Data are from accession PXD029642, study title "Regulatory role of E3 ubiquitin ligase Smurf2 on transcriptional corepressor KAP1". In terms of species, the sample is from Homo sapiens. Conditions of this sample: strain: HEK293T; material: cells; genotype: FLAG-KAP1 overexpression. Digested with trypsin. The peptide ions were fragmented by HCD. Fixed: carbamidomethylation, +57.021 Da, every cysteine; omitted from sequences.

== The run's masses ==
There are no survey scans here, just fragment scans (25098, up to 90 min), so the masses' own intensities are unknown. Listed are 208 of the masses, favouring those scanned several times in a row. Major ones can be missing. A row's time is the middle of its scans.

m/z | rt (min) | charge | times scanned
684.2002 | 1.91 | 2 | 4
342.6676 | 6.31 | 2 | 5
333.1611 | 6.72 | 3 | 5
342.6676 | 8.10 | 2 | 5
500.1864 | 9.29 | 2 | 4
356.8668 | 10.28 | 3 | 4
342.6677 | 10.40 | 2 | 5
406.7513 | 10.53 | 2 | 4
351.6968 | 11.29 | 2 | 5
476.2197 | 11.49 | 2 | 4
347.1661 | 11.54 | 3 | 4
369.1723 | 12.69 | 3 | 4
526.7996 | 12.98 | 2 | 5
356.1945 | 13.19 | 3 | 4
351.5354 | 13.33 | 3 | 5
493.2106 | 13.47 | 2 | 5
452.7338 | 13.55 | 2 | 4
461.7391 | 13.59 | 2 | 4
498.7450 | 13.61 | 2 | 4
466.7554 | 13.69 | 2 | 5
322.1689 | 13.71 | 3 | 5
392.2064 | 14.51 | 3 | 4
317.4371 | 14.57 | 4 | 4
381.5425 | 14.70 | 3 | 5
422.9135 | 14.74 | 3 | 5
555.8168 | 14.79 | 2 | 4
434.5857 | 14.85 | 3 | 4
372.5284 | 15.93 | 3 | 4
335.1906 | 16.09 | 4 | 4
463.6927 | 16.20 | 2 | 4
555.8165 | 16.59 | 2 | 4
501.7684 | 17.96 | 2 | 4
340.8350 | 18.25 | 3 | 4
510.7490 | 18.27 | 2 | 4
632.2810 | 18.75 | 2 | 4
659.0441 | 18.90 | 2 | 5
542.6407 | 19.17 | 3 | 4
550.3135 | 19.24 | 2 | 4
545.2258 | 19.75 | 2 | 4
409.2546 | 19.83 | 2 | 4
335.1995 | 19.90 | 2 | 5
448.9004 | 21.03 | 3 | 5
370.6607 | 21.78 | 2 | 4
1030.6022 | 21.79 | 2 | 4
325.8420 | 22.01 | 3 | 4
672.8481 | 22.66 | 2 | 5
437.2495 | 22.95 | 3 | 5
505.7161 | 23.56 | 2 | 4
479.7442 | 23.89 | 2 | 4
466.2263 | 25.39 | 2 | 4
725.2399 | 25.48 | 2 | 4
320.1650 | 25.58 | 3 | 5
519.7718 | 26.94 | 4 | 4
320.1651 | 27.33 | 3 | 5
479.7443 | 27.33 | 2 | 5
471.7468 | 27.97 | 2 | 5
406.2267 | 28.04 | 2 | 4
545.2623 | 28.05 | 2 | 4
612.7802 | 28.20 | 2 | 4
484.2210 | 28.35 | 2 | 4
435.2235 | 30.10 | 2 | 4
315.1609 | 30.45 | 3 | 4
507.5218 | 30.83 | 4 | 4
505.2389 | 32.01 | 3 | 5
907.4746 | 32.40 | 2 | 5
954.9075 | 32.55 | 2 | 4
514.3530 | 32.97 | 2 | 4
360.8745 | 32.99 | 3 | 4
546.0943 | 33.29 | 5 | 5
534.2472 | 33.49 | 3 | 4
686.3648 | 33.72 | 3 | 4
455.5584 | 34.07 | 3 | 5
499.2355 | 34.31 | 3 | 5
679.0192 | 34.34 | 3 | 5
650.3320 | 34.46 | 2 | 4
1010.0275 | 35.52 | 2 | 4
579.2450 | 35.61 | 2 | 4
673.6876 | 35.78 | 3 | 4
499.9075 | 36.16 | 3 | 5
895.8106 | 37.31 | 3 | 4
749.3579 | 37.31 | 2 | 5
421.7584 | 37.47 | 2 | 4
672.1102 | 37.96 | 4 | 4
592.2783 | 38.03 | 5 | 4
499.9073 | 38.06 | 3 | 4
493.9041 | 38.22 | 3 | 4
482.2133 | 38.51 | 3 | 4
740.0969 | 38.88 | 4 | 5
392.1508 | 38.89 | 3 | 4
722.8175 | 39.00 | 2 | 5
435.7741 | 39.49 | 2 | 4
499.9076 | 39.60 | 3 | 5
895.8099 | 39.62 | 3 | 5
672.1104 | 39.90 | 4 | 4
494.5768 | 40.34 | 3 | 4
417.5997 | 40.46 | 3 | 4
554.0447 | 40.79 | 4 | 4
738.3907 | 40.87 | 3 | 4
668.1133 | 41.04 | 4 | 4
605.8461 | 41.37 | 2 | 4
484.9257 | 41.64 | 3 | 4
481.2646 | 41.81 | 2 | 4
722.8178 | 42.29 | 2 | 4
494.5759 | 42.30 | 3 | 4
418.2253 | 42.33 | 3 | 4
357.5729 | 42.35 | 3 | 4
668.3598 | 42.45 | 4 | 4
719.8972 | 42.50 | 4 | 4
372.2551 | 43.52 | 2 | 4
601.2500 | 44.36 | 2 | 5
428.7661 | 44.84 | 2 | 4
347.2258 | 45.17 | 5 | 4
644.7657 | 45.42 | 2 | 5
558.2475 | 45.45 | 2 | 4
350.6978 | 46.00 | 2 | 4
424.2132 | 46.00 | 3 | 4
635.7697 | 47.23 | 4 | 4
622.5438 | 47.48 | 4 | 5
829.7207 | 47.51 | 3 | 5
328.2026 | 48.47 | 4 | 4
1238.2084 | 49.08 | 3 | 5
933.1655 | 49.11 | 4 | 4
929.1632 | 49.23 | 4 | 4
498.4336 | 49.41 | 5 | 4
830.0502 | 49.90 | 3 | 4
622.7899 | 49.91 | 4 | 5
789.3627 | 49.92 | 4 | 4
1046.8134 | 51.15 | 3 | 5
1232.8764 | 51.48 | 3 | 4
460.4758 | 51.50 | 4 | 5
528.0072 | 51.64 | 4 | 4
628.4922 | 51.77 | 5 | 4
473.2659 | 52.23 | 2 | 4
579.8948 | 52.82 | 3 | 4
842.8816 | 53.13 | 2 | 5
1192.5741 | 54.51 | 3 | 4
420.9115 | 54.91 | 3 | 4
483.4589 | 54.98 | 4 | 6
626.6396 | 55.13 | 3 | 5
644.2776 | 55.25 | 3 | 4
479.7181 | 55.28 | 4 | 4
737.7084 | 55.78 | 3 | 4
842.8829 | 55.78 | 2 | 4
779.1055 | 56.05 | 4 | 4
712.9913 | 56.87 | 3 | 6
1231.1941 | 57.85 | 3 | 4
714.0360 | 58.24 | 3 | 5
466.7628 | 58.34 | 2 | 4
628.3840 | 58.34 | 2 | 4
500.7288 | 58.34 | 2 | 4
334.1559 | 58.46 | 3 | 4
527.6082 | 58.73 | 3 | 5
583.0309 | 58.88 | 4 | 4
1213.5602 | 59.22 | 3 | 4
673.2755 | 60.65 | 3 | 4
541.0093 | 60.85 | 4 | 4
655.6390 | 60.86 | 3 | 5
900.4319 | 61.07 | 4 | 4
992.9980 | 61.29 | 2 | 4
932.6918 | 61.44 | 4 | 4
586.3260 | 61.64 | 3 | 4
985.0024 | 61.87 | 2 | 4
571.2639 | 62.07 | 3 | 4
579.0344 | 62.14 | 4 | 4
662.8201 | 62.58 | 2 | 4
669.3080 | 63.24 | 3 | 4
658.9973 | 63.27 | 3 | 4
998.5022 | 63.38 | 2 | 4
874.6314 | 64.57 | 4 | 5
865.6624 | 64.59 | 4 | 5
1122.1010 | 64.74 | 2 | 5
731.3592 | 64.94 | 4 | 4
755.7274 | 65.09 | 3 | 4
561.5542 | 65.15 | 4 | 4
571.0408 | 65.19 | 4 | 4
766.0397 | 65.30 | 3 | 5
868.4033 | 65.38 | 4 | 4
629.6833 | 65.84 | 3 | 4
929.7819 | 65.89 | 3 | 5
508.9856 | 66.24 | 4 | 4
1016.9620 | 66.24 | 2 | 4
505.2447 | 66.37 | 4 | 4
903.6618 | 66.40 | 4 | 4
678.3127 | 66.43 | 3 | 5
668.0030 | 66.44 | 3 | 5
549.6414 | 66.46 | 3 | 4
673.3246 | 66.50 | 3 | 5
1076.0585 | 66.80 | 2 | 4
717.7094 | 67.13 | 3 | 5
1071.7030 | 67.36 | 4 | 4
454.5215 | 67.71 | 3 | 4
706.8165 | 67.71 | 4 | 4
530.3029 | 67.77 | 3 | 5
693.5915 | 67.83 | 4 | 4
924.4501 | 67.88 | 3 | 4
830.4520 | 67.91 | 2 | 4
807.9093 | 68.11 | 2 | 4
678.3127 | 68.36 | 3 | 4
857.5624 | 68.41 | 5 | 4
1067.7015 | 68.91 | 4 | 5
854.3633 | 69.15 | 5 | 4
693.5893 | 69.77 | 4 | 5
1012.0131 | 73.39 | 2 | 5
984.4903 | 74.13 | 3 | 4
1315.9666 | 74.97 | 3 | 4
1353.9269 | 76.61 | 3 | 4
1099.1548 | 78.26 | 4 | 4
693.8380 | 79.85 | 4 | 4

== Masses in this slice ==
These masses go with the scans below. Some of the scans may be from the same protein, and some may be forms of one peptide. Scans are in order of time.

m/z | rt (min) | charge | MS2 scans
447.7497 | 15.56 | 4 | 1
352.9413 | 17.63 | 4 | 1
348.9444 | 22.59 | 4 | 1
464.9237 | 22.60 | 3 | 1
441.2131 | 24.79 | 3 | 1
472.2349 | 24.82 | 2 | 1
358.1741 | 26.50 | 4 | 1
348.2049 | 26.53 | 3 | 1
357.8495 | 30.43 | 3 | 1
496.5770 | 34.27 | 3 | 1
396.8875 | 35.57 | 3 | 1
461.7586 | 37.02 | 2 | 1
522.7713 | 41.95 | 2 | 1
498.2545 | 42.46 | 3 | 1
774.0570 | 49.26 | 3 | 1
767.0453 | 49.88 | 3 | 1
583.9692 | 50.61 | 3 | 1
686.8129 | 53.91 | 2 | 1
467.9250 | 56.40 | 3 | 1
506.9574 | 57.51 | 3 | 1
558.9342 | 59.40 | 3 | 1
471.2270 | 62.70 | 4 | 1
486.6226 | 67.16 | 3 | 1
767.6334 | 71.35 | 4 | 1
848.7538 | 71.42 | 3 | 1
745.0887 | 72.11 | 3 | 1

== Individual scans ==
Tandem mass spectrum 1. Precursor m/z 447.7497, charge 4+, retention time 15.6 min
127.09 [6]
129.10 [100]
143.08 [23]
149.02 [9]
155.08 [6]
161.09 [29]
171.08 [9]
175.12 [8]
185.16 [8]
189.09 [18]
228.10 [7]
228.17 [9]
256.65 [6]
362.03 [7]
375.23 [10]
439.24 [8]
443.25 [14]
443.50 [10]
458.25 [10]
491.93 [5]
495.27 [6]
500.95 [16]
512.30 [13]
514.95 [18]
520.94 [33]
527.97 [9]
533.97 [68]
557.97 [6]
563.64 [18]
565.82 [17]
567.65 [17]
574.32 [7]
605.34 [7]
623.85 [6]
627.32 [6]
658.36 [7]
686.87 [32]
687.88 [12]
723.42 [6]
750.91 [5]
Peaks accounted for: none made
Plausible peptides: none found

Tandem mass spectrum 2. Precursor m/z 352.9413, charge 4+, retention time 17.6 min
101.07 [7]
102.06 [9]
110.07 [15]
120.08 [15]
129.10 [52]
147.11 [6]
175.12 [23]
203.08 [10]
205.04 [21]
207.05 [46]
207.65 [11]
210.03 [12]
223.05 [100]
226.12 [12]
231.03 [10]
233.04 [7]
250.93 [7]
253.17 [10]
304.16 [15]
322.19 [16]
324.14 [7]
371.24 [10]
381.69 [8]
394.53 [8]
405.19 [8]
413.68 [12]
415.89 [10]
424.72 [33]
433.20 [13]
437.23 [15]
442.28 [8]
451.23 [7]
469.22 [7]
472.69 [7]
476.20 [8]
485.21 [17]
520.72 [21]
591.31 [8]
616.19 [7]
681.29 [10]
Peaks accounted for: y1 175.12; y10 2+ 591.31; y10 3+ 394.53; y11 3+ 437.23; y7-NH3 2+ 413.68; imm(Q) 101.07; imm(H) 110.07
Plausible peptides:
1. VKPQLQNAHAM(ox)R | toss-up, 45%
From: Pogo transposable element with KRAB domain (POGK, Q9P215), if the peptide is right

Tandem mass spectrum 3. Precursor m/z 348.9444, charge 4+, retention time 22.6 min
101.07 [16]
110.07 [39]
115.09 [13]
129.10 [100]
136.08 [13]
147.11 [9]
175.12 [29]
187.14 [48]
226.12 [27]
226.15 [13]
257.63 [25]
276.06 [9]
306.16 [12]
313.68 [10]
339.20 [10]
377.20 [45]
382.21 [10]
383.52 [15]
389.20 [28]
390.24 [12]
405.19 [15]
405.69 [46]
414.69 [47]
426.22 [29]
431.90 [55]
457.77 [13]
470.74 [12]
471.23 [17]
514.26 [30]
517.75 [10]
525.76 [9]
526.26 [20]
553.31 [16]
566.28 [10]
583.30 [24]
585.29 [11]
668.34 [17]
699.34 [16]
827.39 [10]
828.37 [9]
Peaks accounted for: y1 175.12; y2 306.16; y3 377.20; y4 514.26; y4 2+ 257.63; y5 585.29; y6 699.34; y7 827.39; y8 2+ 470.74; y10 2+ 583.30; y10 3+ 389.20; y11 3+ 431.90; y7-NH3 2+ 405.69; y9-NH3 2+ 526.26; b6-NH3 2+ 339.20; PQ internal 226.12; KP internal 226.15; imm(Q) 101.07; imm(H) 110.07
Plausible peptides:
1. VKPQLQNAHAMR | near certain, 99%
From: Pogo transposable element with KRAB domain (POGK, Q9P215)
Probable co-eluting peptide: TLCDYSKR/3 at m/z 348.17, with y3 390.24; y4 553.31; y5 668.34; y6 828.37

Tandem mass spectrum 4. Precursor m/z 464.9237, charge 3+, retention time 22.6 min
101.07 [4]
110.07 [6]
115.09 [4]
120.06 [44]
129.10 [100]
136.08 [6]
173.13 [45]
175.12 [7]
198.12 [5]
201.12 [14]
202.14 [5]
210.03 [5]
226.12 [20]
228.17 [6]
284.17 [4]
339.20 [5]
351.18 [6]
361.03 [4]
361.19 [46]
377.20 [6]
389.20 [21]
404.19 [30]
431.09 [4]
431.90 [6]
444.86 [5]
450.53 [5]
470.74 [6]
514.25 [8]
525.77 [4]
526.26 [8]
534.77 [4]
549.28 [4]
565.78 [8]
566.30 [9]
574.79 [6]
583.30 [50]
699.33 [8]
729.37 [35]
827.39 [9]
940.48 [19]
Same neutral mass as scan 3, at another charge and at about the same time. Shared peaks include scan 3's y3, y4, y6, y7, y8 2+, y10 2+, y10 3+ and y11 3+.
Peaks accounted for: y1 175.12; y3 377.20; y4 514.25; y6 699.33; y7 827.39; y8 940.48; y8 2+ 470.74; y9 2+ 534.77; y10 2+ 583.30; y10 3+ 389.20; y11 3+ 431.90; b2 228.17; y9-NH3 2+ 526.26; y10-NH3 2+ 574.79; b6-NH3 2+ 339.20; imm(Q) 101.07; imm(H) 110.07
Plausible peptides:
1. VKPQLQNAHAMR | near certain, 99%
From: Pogo transposable element with KRAB domain (POGK, Q9P215)

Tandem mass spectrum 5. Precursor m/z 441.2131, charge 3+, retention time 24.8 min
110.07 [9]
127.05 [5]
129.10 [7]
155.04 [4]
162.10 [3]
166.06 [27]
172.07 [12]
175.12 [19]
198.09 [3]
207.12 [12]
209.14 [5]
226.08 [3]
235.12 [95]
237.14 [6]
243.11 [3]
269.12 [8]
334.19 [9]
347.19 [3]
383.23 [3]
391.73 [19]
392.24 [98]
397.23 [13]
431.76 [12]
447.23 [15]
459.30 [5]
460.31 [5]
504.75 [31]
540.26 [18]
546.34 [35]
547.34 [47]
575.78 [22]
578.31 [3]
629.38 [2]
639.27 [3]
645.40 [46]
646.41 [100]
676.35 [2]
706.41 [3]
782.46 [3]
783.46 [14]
Peaks accounted for: y1 175.12; y5 2+ 347.19; y7 2+ 447.23; y8 2+ 504.75; y9 2+ 540.26; y10 2+ 575.78; b2 172.07; b3 243.11; y5-NH3 676.35; b2-NH3 155.04; b3-NH3 226.08
Plausible peptides:
1. GNAADAESFRQR | near certain, 99%
From: Zinc finger protein 483 (ZNF483, Q8TF39)

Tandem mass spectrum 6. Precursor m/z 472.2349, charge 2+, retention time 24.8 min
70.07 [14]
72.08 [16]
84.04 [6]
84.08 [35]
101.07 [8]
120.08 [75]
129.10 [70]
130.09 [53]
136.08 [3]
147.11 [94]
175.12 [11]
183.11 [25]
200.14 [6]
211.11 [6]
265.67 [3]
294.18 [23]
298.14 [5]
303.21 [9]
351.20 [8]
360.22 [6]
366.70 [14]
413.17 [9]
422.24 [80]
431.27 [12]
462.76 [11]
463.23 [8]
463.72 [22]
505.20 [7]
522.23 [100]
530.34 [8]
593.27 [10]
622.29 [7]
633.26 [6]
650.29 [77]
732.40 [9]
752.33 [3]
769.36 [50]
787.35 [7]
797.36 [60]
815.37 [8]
Peaks accounted for: y1 147.11; y2 294.18; y3 351.20; y4 422.24; y7 787.35; b4 522.23; b5 593.27; b6 650.29; b7 797.36; y1-H2O 129.10; y1-NH3 130.09; b4-NH3 505.20; b6-NH3 633.26; a6 622.29; a7 769.36; prec-H2O 2+ 463.23; prec-NH3 2+ 463.72; imm(K-NH3) 84.08; imm(F) 120.08; imm(Y) 136.08
Plausible peptides:
1. RSYDAGFK | near certain, 99%
From: Pogo transposable element with KRAB domain (POGK, Q9P215)

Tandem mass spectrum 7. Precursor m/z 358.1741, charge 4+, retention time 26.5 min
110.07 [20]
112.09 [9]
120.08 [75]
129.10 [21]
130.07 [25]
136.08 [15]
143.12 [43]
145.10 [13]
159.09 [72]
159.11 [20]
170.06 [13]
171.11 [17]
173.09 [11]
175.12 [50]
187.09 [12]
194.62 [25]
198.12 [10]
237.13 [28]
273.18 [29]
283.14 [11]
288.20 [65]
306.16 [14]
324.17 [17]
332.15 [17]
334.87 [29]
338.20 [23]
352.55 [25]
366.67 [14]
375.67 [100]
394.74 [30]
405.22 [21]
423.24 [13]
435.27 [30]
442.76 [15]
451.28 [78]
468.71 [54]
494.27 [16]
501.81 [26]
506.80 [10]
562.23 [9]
Peaks accounted for: y1 175.12; y3 2+ 194.62; y5 2+ 332.15; y6 2+ 375.67; y7 2+ 468.71; b2 237.13; b3 324.17; b4 423.24; b5 494.27; b3-H2O 306.16; b4-H2O 405.22; imm(H) 110.07; imm(R-NH3) 112.09; imm(W) 159.09
Plausible peptides:
1. VHSVAWSCDGRR | near certain, 99%
From: THO complex subunit 3 (THOC3, Q96J01)

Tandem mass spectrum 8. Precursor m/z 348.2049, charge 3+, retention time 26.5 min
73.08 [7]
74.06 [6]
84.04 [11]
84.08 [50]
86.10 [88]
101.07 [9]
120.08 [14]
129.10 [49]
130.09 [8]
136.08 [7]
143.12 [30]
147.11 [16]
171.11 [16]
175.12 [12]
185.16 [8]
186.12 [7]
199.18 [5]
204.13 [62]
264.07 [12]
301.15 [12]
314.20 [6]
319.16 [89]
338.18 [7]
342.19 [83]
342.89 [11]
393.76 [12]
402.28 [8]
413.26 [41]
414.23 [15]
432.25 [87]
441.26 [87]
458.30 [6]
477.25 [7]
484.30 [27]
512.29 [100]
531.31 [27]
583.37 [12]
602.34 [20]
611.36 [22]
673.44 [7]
Peaks accounted for: y1 147.11; y1 2+ 74.06; y2 204.13; y3 319.16; y4 432.25; y5 531.31; b4 342.19; b5 441.26; b6 512.29; b7 611.36; y1-H2O 129.10; y1-NH3 130.09; y2-H2O 186.12; y3-H2O 301.15; a5 413.26; a6 484.30; a7 583.37; VA-CO internal 143.12; VA internal 171.11; imm(K-NH3) 84.08; imm(L/I) 86.10
Plausible peptides:
1. RGAGVAVLN(deam)GK | near certain, 99%
From: Influenza virus NS1A-binding protein (IVNS1ABP, Q9Y6Y0)

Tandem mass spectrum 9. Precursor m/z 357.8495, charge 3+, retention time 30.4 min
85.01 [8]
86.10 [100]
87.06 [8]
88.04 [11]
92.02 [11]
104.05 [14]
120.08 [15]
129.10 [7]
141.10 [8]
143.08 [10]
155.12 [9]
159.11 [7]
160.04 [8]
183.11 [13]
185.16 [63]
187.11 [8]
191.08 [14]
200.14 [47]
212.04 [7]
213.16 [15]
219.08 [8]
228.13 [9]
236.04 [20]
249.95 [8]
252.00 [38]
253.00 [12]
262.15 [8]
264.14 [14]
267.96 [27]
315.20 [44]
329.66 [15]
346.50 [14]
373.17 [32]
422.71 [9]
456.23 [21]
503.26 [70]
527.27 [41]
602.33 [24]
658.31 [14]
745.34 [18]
Peaks accounted for: y2 262.15; y4 456.23; y5 527.27; y5 2+ 264.14; y6 658.31; y6 2+ 329.66; y7 745.34; y7 2+ 373.17; y8 2+ 422.71; b2 228.13; a1 87.06; a2 200.14; VS-CO internal 159.11; LV-CO internal 185.16; VS internal 187.11; SM-CO internal 191.08; LV internal 213.16; SM internal 219.08; imm(L/I) 86.10; imm(M) 104.05
Plausible peptides:
1. NLVSMAGHSR | near certain, 99%
From: Isoform 2 of Zinc finger protein 30 (ZNF30, P17039-2)

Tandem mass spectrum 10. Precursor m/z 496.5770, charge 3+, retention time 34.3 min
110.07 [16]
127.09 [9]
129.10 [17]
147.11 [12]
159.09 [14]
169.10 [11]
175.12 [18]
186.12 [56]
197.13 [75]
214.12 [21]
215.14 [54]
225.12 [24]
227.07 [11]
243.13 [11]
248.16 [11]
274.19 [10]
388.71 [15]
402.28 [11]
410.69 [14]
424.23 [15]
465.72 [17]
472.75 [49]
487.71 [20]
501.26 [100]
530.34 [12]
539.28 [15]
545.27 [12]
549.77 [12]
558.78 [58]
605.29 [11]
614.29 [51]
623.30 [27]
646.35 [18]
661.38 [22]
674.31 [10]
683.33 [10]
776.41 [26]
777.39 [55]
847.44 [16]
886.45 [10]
Peaks accounted for: y1 175.12; y2 274.19; y3 402.28; y4 530.34; y5 661.38; y6 776.41; y6 2+ 388.71; y7 847.44; y7 2+ 424.23; y8 2+ 472.75; y9 2+ 501.26; y10 2+ 558.78; y11 2+ 623.30; b2 243.13; y10-H2O 2+ 549.77; y11-H2O 2+ 614.29; b2-H2O 225.12; a2 215.14; PA internal 169.10
Plausible peptides:
1. ELEDGPADMQKVR | near certain, 99%
From: Pogo transposable element with KRAB domain (POGK, Q9P215)

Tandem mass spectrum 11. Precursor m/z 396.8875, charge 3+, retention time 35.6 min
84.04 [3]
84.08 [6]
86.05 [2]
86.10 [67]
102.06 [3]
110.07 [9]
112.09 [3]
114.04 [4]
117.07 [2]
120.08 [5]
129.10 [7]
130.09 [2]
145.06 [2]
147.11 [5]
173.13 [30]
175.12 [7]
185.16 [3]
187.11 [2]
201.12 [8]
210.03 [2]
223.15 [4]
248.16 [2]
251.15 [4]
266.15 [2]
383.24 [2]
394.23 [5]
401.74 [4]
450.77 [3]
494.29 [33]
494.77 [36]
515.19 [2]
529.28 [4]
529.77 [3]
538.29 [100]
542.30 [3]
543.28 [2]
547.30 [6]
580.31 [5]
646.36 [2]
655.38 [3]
Peaks accounted for: y1 175.12; y4 547.30; y5 646.36; y6 2+ 401.74; y9 2+ 538.29; b2 201.12; y9-H2O 2+ 529.28; y9-NH3 2+ 529.77; a2 173.13; SG-CO internal 117.07; SG internal 145.06; imm(E-H2O) 84.04; imm(L/I) 86.10; imm(E) 102.06; imm(R-NH3) 112.09; imm(F) 120.08
Plausible peptides:
1. ISGERVPQFR | near certain, 99%
From: Zinc finger protein 211 (ZNF211, Q13398)

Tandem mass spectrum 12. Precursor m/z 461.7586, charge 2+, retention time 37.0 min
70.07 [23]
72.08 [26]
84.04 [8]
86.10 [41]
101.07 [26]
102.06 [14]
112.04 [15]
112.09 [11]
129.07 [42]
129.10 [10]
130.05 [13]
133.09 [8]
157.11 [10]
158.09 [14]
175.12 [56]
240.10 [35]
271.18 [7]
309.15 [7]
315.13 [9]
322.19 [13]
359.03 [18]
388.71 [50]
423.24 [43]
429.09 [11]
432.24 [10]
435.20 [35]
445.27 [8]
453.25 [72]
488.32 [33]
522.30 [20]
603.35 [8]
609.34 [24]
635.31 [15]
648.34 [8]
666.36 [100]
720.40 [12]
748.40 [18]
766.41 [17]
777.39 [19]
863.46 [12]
Peaks accounted for: y1 175.12; y4 488.32; y5 603.35; y6 766.41; b3 435.20; b5 635.31; b6 748.40; y1-H2O 157.11; y1-NH3 158.09; y2-NH3 271.18; b5-H2O 2+ 309.15; a6 720.40; prec-NH3 2+ 453.25; imm(L/I) 86.10; imm(R-NH3) 112.09
Plausible peptides:
1. RYDLSLR | near certain, 99%
From: Pogo transposable element with KRAB domain (POGK, Q9P215)

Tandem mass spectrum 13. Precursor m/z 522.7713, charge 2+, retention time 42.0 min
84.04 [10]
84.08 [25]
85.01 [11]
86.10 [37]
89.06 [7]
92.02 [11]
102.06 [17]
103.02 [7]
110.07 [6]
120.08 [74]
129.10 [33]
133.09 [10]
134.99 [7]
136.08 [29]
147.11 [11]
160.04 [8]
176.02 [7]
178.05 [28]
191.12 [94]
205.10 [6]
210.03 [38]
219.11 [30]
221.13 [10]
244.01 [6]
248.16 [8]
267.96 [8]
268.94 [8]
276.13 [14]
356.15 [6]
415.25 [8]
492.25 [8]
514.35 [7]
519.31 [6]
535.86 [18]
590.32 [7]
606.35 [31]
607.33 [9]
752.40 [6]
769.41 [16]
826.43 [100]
Peaks accounted for: y1 147.11; y2 248.16; y5 519.31; y6 606.35; y7 769.41; y8 826.43; b2 219.11; b3 276.13; y1-H2O 129.10; a2 191.12; FG internal 205.10; imm(K-NH3) 84.08; imm(L/I) 86.10; imm(F) 120.08; imm(Y) 136.08
Plausible peptides:
1. AFGYSASLTK | near certain, 99%
From: Zinc finger protein 483 (ZNF483, Q8TF39)

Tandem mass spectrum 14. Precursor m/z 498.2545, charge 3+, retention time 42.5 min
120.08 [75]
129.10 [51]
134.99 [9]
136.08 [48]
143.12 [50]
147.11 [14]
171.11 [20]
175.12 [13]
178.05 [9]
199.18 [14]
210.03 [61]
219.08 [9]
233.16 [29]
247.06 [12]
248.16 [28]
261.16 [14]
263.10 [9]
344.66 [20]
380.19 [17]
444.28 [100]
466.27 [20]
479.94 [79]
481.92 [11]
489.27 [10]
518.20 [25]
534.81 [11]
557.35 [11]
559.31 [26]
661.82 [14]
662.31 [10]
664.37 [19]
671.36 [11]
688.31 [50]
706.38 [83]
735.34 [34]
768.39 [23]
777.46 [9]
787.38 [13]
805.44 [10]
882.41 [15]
Peaks accounted for: y1 147.11; y2 248.16; y4 444.28; y5 559.31; y6 706.38; y7 805.44; y11 2+ 661.82; b2 171.11; b6 688.31; b6 2+ 344.66; b7 787.38; y1-H2O 129.10; a2 143.12; FD internal 263.10; KNCD internal 518.20; imm(F) 120.08
Plausible peptides:
1. GLKNCDVFDPVTK | near certain, 99%
From: Influenza virus NS1A-binding protein (IVNS1ABP, Q9Y6Y0)

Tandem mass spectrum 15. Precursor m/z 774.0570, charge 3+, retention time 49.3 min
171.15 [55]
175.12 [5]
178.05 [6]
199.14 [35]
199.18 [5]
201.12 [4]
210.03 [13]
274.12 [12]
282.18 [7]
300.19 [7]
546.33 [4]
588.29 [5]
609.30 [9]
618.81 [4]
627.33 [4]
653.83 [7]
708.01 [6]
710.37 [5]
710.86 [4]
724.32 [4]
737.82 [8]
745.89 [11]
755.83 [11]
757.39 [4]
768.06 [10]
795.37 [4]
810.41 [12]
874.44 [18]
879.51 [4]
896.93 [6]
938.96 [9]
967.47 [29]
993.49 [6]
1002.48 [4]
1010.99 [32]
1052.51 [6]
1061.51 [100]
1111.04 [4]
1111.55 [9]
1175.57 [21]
Peaks accounted for: y1 175.12; y5 609.30; y6 724.32; y7 795.37; y12 2+ 653.83; y13 2+ 710.37; y14 2+ 745.89; y15 2+ 810.41; y16 2+ 874.44; y17 2+ 938.96; y18 2+ 967.47; y19 2+ 1010.99; y20 2+ 1061.51; y20 3+ 708.01; y21 2+ 1111.04; b2 199.14; b3 300.19; y19-NH3 2+ 1002.48; y20-H2O 2+ 1052.51; b3-H2O 282.18; a2 171.15; prec-H2O 3+ 768.06; VT internal 201.12
Plausible peptides:
1. VVTSGEQEAILRGNAADAESFR | near certain, 99%
From: Zinc finger protein 483 (ZNF483, Q8TF39)

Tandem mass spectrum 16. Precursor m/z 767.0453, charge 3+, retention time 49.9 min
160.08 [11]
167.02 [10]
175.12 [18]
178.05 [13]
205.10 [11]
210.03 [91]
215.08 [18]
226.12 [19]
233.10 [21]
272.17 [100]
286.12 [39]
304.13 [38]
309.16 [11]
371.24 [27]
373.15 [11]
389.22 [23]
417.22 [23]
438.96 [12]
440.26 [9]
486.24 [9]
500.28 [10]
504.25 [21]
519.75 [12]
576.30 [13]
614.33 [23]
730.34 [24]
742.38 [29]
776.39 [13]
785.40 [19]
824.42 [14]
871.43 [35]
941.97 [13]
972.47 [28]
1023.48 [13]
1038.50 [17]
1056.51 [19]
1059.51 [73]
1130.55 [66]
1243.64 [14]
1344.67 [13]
Peaks accounted for: y1 175.12; y2 272.17; y3 371.24; y4 500.28; y5 614.33; y6 742.38; y7 871.43; y8 972.47; y9 1059.51; y10 1130.55; y11 1243.64; y12 1344.67; y14 2+ 785.40; y17 2+ 941.97; b2 233.10; b3 304.13; b4 417.22; b5 504.25; b7 730.34; b10 1056.51; y14-H2O 2+ 776.39; b2-H2O 215.08; b3-H2O 286.12; b5-H2O 486.24; b10-H2O 1038.50; a2 205.10; a4 389.22; PQ internal 226.12
Plausible peptides:
1. MTAISPEPQTLASTEQNEVPR | near certain, 99%
From: Zinc finger protein 483 (ZNF483, Q8TF39)

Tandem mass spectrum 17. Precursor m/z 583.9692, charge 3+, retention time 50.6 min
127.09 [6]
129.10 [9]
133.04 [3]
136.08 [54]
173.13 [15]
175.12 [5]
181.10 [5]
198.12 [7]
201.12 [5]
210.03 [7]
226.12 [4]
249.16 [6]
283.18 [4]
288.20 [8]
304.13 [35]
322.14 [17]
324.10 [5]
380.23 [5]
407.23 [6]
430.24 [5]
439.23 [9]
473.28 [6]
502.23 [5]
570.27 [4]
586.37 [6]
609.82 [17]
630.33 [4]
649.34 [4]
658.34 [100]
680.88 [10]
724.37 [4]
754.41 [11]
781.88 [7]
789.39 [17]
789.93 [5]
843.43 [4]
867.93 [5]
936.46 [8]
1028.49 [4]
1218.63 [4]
Peaks accounted for: y1 175.12; y2 288.20; y7 789.39; y8 936.46; y11 1218.63; y11 2+ 609.82; y12 2+ 658.34; b3 322.14; y12-H2O 2+ 649.34; b3-H2O 304.13; PGK internal 283.18; PPGK internal 380.23; PGKF internal 430.24; imm(Y) 136.08
Plausible peptides:
1. GTYIPPGKFPSGMEIR | very likely, 90%
From: Pogo transposable element with KRAB domain (POGK, Q9P215)

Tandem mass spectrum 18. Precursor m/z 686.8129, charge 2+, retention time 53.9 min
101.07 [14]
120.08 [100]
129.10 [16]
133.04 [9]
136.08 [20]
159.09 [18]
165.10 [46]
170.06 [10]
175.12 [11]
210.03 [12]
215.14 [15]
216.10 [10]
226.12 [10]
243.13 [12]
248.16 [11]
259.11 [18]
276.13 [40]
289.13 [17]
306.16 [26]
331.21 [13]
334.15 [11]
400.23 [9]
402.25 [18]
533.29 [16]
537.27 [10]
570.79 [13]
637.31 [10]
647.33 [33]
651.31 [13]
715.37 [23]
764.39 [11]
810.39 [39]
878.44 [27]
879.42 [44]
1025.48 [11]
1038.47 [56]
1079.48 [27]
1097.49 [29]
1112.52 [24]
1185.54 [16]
Peaks accounted for: y1 175.12; y4 400.23; y7 715.37; y8 878.44; y9 1038.47; y10 1185.54; b2 334.15; a2 306.16; AGP internal 226.12; imm(F) 120.08; imm(C(cam)) 133.04; imm(Y) 136.08; imm(W) 159.09
Plausible peptides:
1. WFCYSEVAGPR picked at isotope +1 | near certain, 99%
From: Zinc finger protein 483 (ZNF483, Q8TF39)

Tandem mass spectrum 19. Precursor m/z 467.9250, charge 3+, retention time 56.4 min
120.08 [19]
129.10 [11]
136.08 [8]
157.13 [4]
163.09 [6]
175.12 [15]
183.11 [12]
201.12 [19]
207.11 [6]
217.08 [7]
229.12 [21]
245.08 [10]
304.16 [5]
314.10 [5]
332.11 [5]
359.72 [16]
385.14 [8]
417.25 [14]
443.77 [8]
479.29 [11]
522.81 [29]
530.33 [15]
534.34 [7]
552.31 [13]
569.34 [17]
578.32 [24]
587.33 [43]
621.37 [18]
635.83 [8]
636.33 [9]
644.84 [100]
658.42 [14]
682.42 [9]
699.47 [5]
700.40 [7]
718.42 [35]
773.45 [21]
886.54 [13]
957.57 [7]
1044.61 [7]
Peaks accounted for: y1 175.12; y2 304.16; y3 417.25; y4 530.33; y5 658.42; y6 773.45; y7 886.54; y7 2+ 443.77; y8 957.57; y8 2+ 479.29; y9 1044.61; y9 2+ 522.81; y10 2+ 587.33; y11 2+ 644.84; b2 229.12; y10-H2O 2+ 578.32; y11-H2O 2+ 635.83; y11-NH3 2+ 636.33; a2 201.12; ES internal 217.08; DE internal 245.08; DES-H2O internal 314.10; DES internal 332.11
Plausible peptides:
1. LDESALDKIIER | near certain, 99%
From: Zinc finger protein 483 (ZNF483, Q8TF39)

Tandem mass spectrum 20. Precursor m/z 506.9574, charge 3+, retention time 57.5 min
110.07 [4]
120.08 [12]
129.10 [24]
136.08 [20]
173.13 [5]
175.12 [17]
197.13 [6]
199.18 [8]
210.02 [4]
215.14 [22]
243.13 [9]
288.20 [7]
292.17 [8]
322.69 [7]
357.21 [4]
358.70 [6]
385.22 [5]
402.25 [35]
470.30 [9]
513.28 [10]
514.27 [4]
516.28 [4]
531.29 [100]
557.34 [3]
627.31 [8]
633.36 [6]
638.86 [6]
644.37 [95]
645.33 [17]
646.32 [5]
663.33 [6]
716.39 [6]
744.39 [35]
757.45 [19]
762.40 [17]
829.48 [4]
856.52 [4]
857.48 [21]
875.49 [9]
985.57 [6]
Peaks accounted for: y1 175.12; y2 288.20; y3 402.25; y4 531.29; y5 644.37; y5 2+ 322.69; y6 757.45; y7 856.52; y8 985.57; y9 2+ 557.34; y10 2+ 638.86; b2 243.13; b5 663.33; b6 762.40; b7 875.49; y3-NH3 385.22; y4-H2O 513.28; b4-H2O 516.28; b5-H2O 645.33; b6-H2O 744.39; b7-H2O 857.48; a2 215.14; YK internal 292.17; KEV internal 357.21; KEVL internal 470.30; imm(Y) 136.08
Plausible peptides:
1. ELYKEVLLENLR | near certain, 99%
From: Zinc finger protein 483 (ZNF483, Q8TF39)

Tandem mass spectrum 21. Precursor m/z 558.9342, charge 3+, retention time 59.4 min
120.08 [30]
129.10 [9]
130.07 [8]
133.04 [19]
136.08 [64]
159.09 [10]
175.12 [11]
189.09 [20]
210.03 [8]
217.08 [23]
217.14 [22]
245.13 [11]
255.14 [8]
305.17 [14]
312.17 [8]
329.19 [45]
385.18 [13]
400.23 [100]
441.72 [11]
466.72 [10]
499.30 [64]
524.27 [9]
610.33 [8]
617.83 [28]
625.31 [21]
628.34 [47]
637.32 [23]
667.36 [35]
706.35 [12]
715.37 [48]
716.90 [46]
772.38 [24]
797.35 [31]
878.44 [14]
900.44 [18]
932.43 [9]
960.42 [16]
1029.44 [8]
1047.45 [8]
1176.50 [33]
Peaks accounted for: y1 175.12; y3 329.19; y4 400.23; y5 499.30; y6 628.34; y7 715.37; y8 878.44; b4 637.32; b5 797.35; b6 960.42; b7 1047.45; b8 1176.50; y2-NH3 255.14; y3-NH3 312.17; y6-H2O 610.33; b7-H2O 1029.44; a6 932.43; SE-CO internal 189.09; SE internal 217.08; imm(F) 120.08; imm(C(cam)) 133.04; imm(Y) 136.08; imm(W) 159.09
Plausible peptides:
1. FRWFCYSEVAGPR | near certain, 99%
From: Zinc finger protein 483 (ZNF483, Q8TF39)

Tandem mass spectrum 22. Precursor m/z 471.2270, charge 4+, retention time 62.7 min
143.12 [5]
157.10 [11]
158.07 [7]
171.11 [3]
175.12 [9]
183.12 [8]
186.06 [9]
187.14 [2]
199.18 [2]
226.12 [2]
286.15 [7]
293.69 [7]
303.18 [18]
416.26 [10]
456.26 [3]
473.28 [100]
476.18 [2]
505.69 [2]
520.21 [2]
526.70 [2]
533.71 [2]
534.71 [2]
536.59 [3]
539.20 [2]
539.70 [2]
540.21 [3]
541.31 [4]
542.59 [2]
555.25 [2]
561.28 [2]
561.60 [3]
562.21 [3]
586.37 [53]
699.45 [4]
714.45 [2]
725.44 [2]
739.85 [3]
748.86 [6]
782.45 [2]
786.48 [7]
Peaks accounted for: none made
Plausible peptides: no confident match

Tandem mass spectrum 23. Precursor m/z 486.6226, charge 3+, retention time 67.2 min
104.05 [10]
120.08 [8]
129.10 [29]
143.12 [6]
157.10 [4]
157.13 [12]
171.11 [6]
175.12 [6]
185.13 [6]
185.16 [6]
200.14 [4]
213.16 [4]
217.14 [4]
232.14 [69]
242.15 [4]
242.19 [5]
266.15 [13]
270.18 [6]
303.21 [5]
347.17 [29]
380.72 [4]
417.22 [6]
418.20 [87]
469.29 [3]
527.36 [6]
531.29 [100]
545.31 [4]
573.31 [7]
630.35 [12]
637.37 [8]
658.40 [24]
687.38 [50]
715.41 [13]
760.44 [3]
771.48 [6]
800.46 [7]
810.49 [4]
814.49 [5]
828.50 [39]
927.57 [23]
Peaks accounted for: y1 175.12; y2 232.14; y3 347.17; y4 418.20; y5 531.29; y5 2+ 266.15; y6 630.35; y7 687.38; y8 800.46; b2 242.19; b5 527.36; b6 658.40; b7 771.48; b8 828.50; b9 927.57; b8-H2O 810.49; GV-CO internal 129.10; LG-CO internal 143.12; GV internal 157.10; LA-CO internal 157.13; LG internal 171.11; LA internal 185.13; VL-CO internal 185.16; VL internal 213.16; LGV internal 270.18; ITAM internal 417.22; imm(M) 104.05
Plausible peptides:
1. LKITAMLGVLADGR | near certain, 98%
From: Pogo transposable element with KRAB domain (POGK, Q9P215)

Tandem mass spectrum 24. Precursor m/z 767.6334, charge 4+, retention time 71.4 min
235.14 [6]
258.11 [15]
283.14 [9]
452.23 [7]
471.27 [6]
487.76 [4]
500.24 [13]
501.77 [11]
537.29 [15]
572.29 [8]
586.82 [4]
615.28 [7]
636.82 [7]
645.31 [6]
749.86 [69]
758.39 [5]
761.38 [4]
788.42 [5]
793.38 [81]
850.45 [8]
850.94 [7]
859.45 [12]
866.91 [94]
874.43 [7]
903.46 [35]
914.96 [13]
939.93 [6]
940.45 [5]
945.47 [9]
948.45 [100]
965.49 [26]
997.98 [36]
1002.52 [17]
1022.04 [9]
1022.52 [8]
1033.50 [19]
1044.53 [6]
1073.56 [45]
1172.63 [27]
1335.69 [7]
Peaks accounted for: y4 471.27; y9 2+ 572.29; y10 2+ 636.82; y12 2+ 749.86; y12 3+ 500.24; y13 2+ 793.38; y14 2+ 866.91; y15 2+ 948.45; y16 2+ 997.98; y17 2+ 1033.50; b8 788.42; b9 903.46; b9 2+ 452.23; b10 1002.52; b10 2+ 501.77; b11 1073.56; b11 2+ 537.29; b12 1172.63; b12 2+ 586.82; b13 1335.69; y15-NH3 2+ 939.93
Plausible peptides:
1. KPGTVSFADVAVYFSPEEWGCLRPAQR | very likely, 90%
From: Zinc finger protein 688 (ZNF688, P0C7X2)

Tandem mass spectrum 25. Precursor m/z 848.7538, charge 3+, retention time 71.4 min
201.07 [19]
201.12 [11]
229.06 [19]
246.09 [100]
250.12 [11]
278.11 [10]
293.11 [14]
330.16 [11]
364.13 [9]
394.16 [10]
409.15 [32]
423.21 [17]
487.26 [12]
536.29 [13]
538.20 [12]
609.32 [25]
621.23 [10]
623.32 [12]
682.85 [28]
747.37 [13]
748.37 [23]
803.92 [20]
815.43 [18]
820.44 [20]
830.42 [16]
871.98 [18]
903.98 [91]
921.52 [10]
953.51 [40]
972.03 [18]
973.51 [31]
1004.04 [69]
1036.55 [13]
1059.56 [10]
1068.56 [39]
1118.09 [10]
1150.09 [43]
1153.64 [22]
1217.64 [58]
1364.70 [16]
Peaks accounted for: y4 536.29; y6 748.37; y8 973.51; y8 2+ 487.26; y10 1217.64; y10 2+ 609.32; y11 1364.70; y11 2+ 682.85; y12 2+ 747.37; y13 2+ 803.92; y15 2+ 903.98; y16 2+ 953.51; y17 2+ 1004.04; y18 2+ 1068.56; y19 2+ 1150.09; b2 246.09; b3 409.15; b4 538.20; y10-CH4SO 1153.64; y15-CH4SO 2+ 871.98; y17-CH4SO 2+ 972.03; y18-CH4SO 2+ 1036.55; y18-H2O 2+ 1059.56; y19-CH4SO 2+ 1118.09; b2-NH3 229.06; b5-H2O 621.23; TV internal 201.12; NY-CO internal 250.12; NY internal 278.11; YE internal 293.11; ETV internal 330.16; YET internal 394.16
Plausible peptides:
1. MNYETVLSLEFPFPKPDM(ox)ITR | near certain, 99%
From: Pogo transposable element with KRAB domain (POGK, Q9P215)

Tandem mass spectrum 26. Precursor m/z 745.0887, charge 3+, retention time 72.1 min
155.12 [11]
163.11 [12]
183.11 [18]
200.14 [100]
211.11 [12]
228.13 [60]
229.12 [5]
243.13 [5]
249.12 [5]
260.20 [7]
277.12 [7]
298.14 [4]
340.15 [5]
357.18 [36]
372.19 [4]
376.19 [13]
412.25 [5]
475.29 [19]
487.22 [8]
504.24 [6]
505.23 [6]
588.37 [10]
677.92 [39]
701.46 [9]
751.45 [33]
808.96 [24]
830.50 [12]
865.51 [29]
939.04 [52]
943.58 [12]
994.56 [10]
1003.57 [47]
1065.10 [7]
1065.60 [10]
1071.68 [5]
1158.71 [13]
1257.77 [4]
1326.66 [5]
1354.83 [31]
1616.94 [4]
Peaks accounted for: y2 260.20; y4 475.29; y5 588.37; y6 701.46; y7 830.50; y8 943.58; y9 1071.68; y10 1158.71; y11 1257.77; y12 1354.83; y12 2+ 677.92; y13 2+ 751.45; y14 1616.94; y14 2+ 808.96; y15 2+ 865.51; y16 2+ 939.04; y17 2+ 1003.57; b2 228.13; b3 357.18; b4 504.24; y17-H2O 2+ 994.56; b2-NH3 211.11; b3-NH3 340.15; b4-NH3 487.22; a2 200.14; LD internal 229.12; LE internal 243.13; EF-CO internal 249.12; EF internal 277.12; FLD internal 376.19; PVSK internal 412.25; EFLD internal 505.23
Plausible peptides:
1. NLEFLDFPVSKLELISQLK | near certain, 99%
From: Zinc finger protein 483 (ZNF483, Q8TF39)

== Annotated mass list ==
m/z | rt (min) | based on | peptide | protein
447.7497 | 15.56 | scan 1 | unassigned | -
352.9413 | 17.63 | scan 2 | VKPQLQNAHAM(ox)R (only a guess) | POGK, if the peptide is right
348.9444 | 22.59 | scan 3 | VKPQLQNAHAMR | POGK
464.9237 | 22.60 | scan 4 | VKPQLQNAHAMR | POGK
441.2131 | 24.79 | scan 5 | GNAADAESFRQR | ZNF483
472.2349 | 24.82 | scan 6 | RSYDAGFK | POGK
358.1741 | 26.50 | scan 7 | VHSVAWSCDGRR | THOC3
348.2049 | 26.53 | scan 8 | RGAGVAVLN(deam)GK | IVNS1ABP
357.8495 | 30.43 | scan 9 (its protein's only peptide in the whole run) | NLVSMAGHSR | ZNF30 (rests on one peptide)
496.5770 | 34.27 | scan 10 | ELEDGPADMQKVR | POGK
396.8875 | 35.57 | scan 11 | ISGERVPQFR | ZNF211
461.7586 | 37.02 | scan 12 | RYDLSLR | POGK
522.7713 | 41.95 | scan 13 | AFGYSASLTK | ZNF483
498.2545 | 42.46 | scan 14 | GLKNCDVFDPVTK | IVNS1ABP
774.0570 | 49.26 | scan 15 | VVTSGEQEAILRGNAADAESFR | ZNF483
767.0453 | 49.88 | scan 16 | MTAISPEPQTLASTEQNEVPR | ZNF483
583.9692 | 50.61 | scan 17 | GTYIPPGKFPSGMEIR | POGK
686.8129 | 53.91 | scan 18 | WFCYSEVAGPR picked at isotope +1 | ZNF483
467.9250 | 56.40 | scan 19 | LDESALDKIIER | ZNF483
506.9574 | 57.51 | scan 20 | ELYKEVLLENLR | ZNF483
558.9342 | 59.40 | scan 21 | FRWFCYSEVAGPR | ZNF483
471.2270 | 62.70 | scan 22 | unassigned | -
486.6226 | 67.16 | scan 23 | LKITAMLGVLADGR | POGK
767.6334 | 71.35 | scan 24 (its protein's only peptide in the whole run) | KPGTVSFADVAVYFSPEEWGCLRPAQR | ZNF688 (rests on one peptide)
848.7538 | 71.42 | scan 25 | MNYETVLSLEFPFPKPDM(ox)ITR | POGK
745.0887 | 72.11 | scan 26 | NLEFLDFPVSKLELISQLK | ZNF483

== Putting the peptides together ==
- Scans 3, 4, 6, 10, 12, 17, 23 and 25: 7 peptides of Pogo transposable element with KRAB domain (POGK, Q9P215). These scans cover residues 25-37, 78-98, 198-205, 237-248, 316-322, 396-409 and 419-434 of its 609 residues. Scan 2 may belong here too.
- Scans 5, 13, 15, 16, 18, 19, 20, 21 and 26: 9 peptides of Zinc finger protein 483 (ZNF483, Q8TF39). These scans cover residues 10-67, 193-223, 240-251 and 447-456 of its 744 residues.
- Scans 8 and 14: 2 peptides of Influenza virus NS1A-binding protein (IVNS1ABP, Q9Y6Y0). These scans cover residues 478-490 and 550-560 of its 642 residues.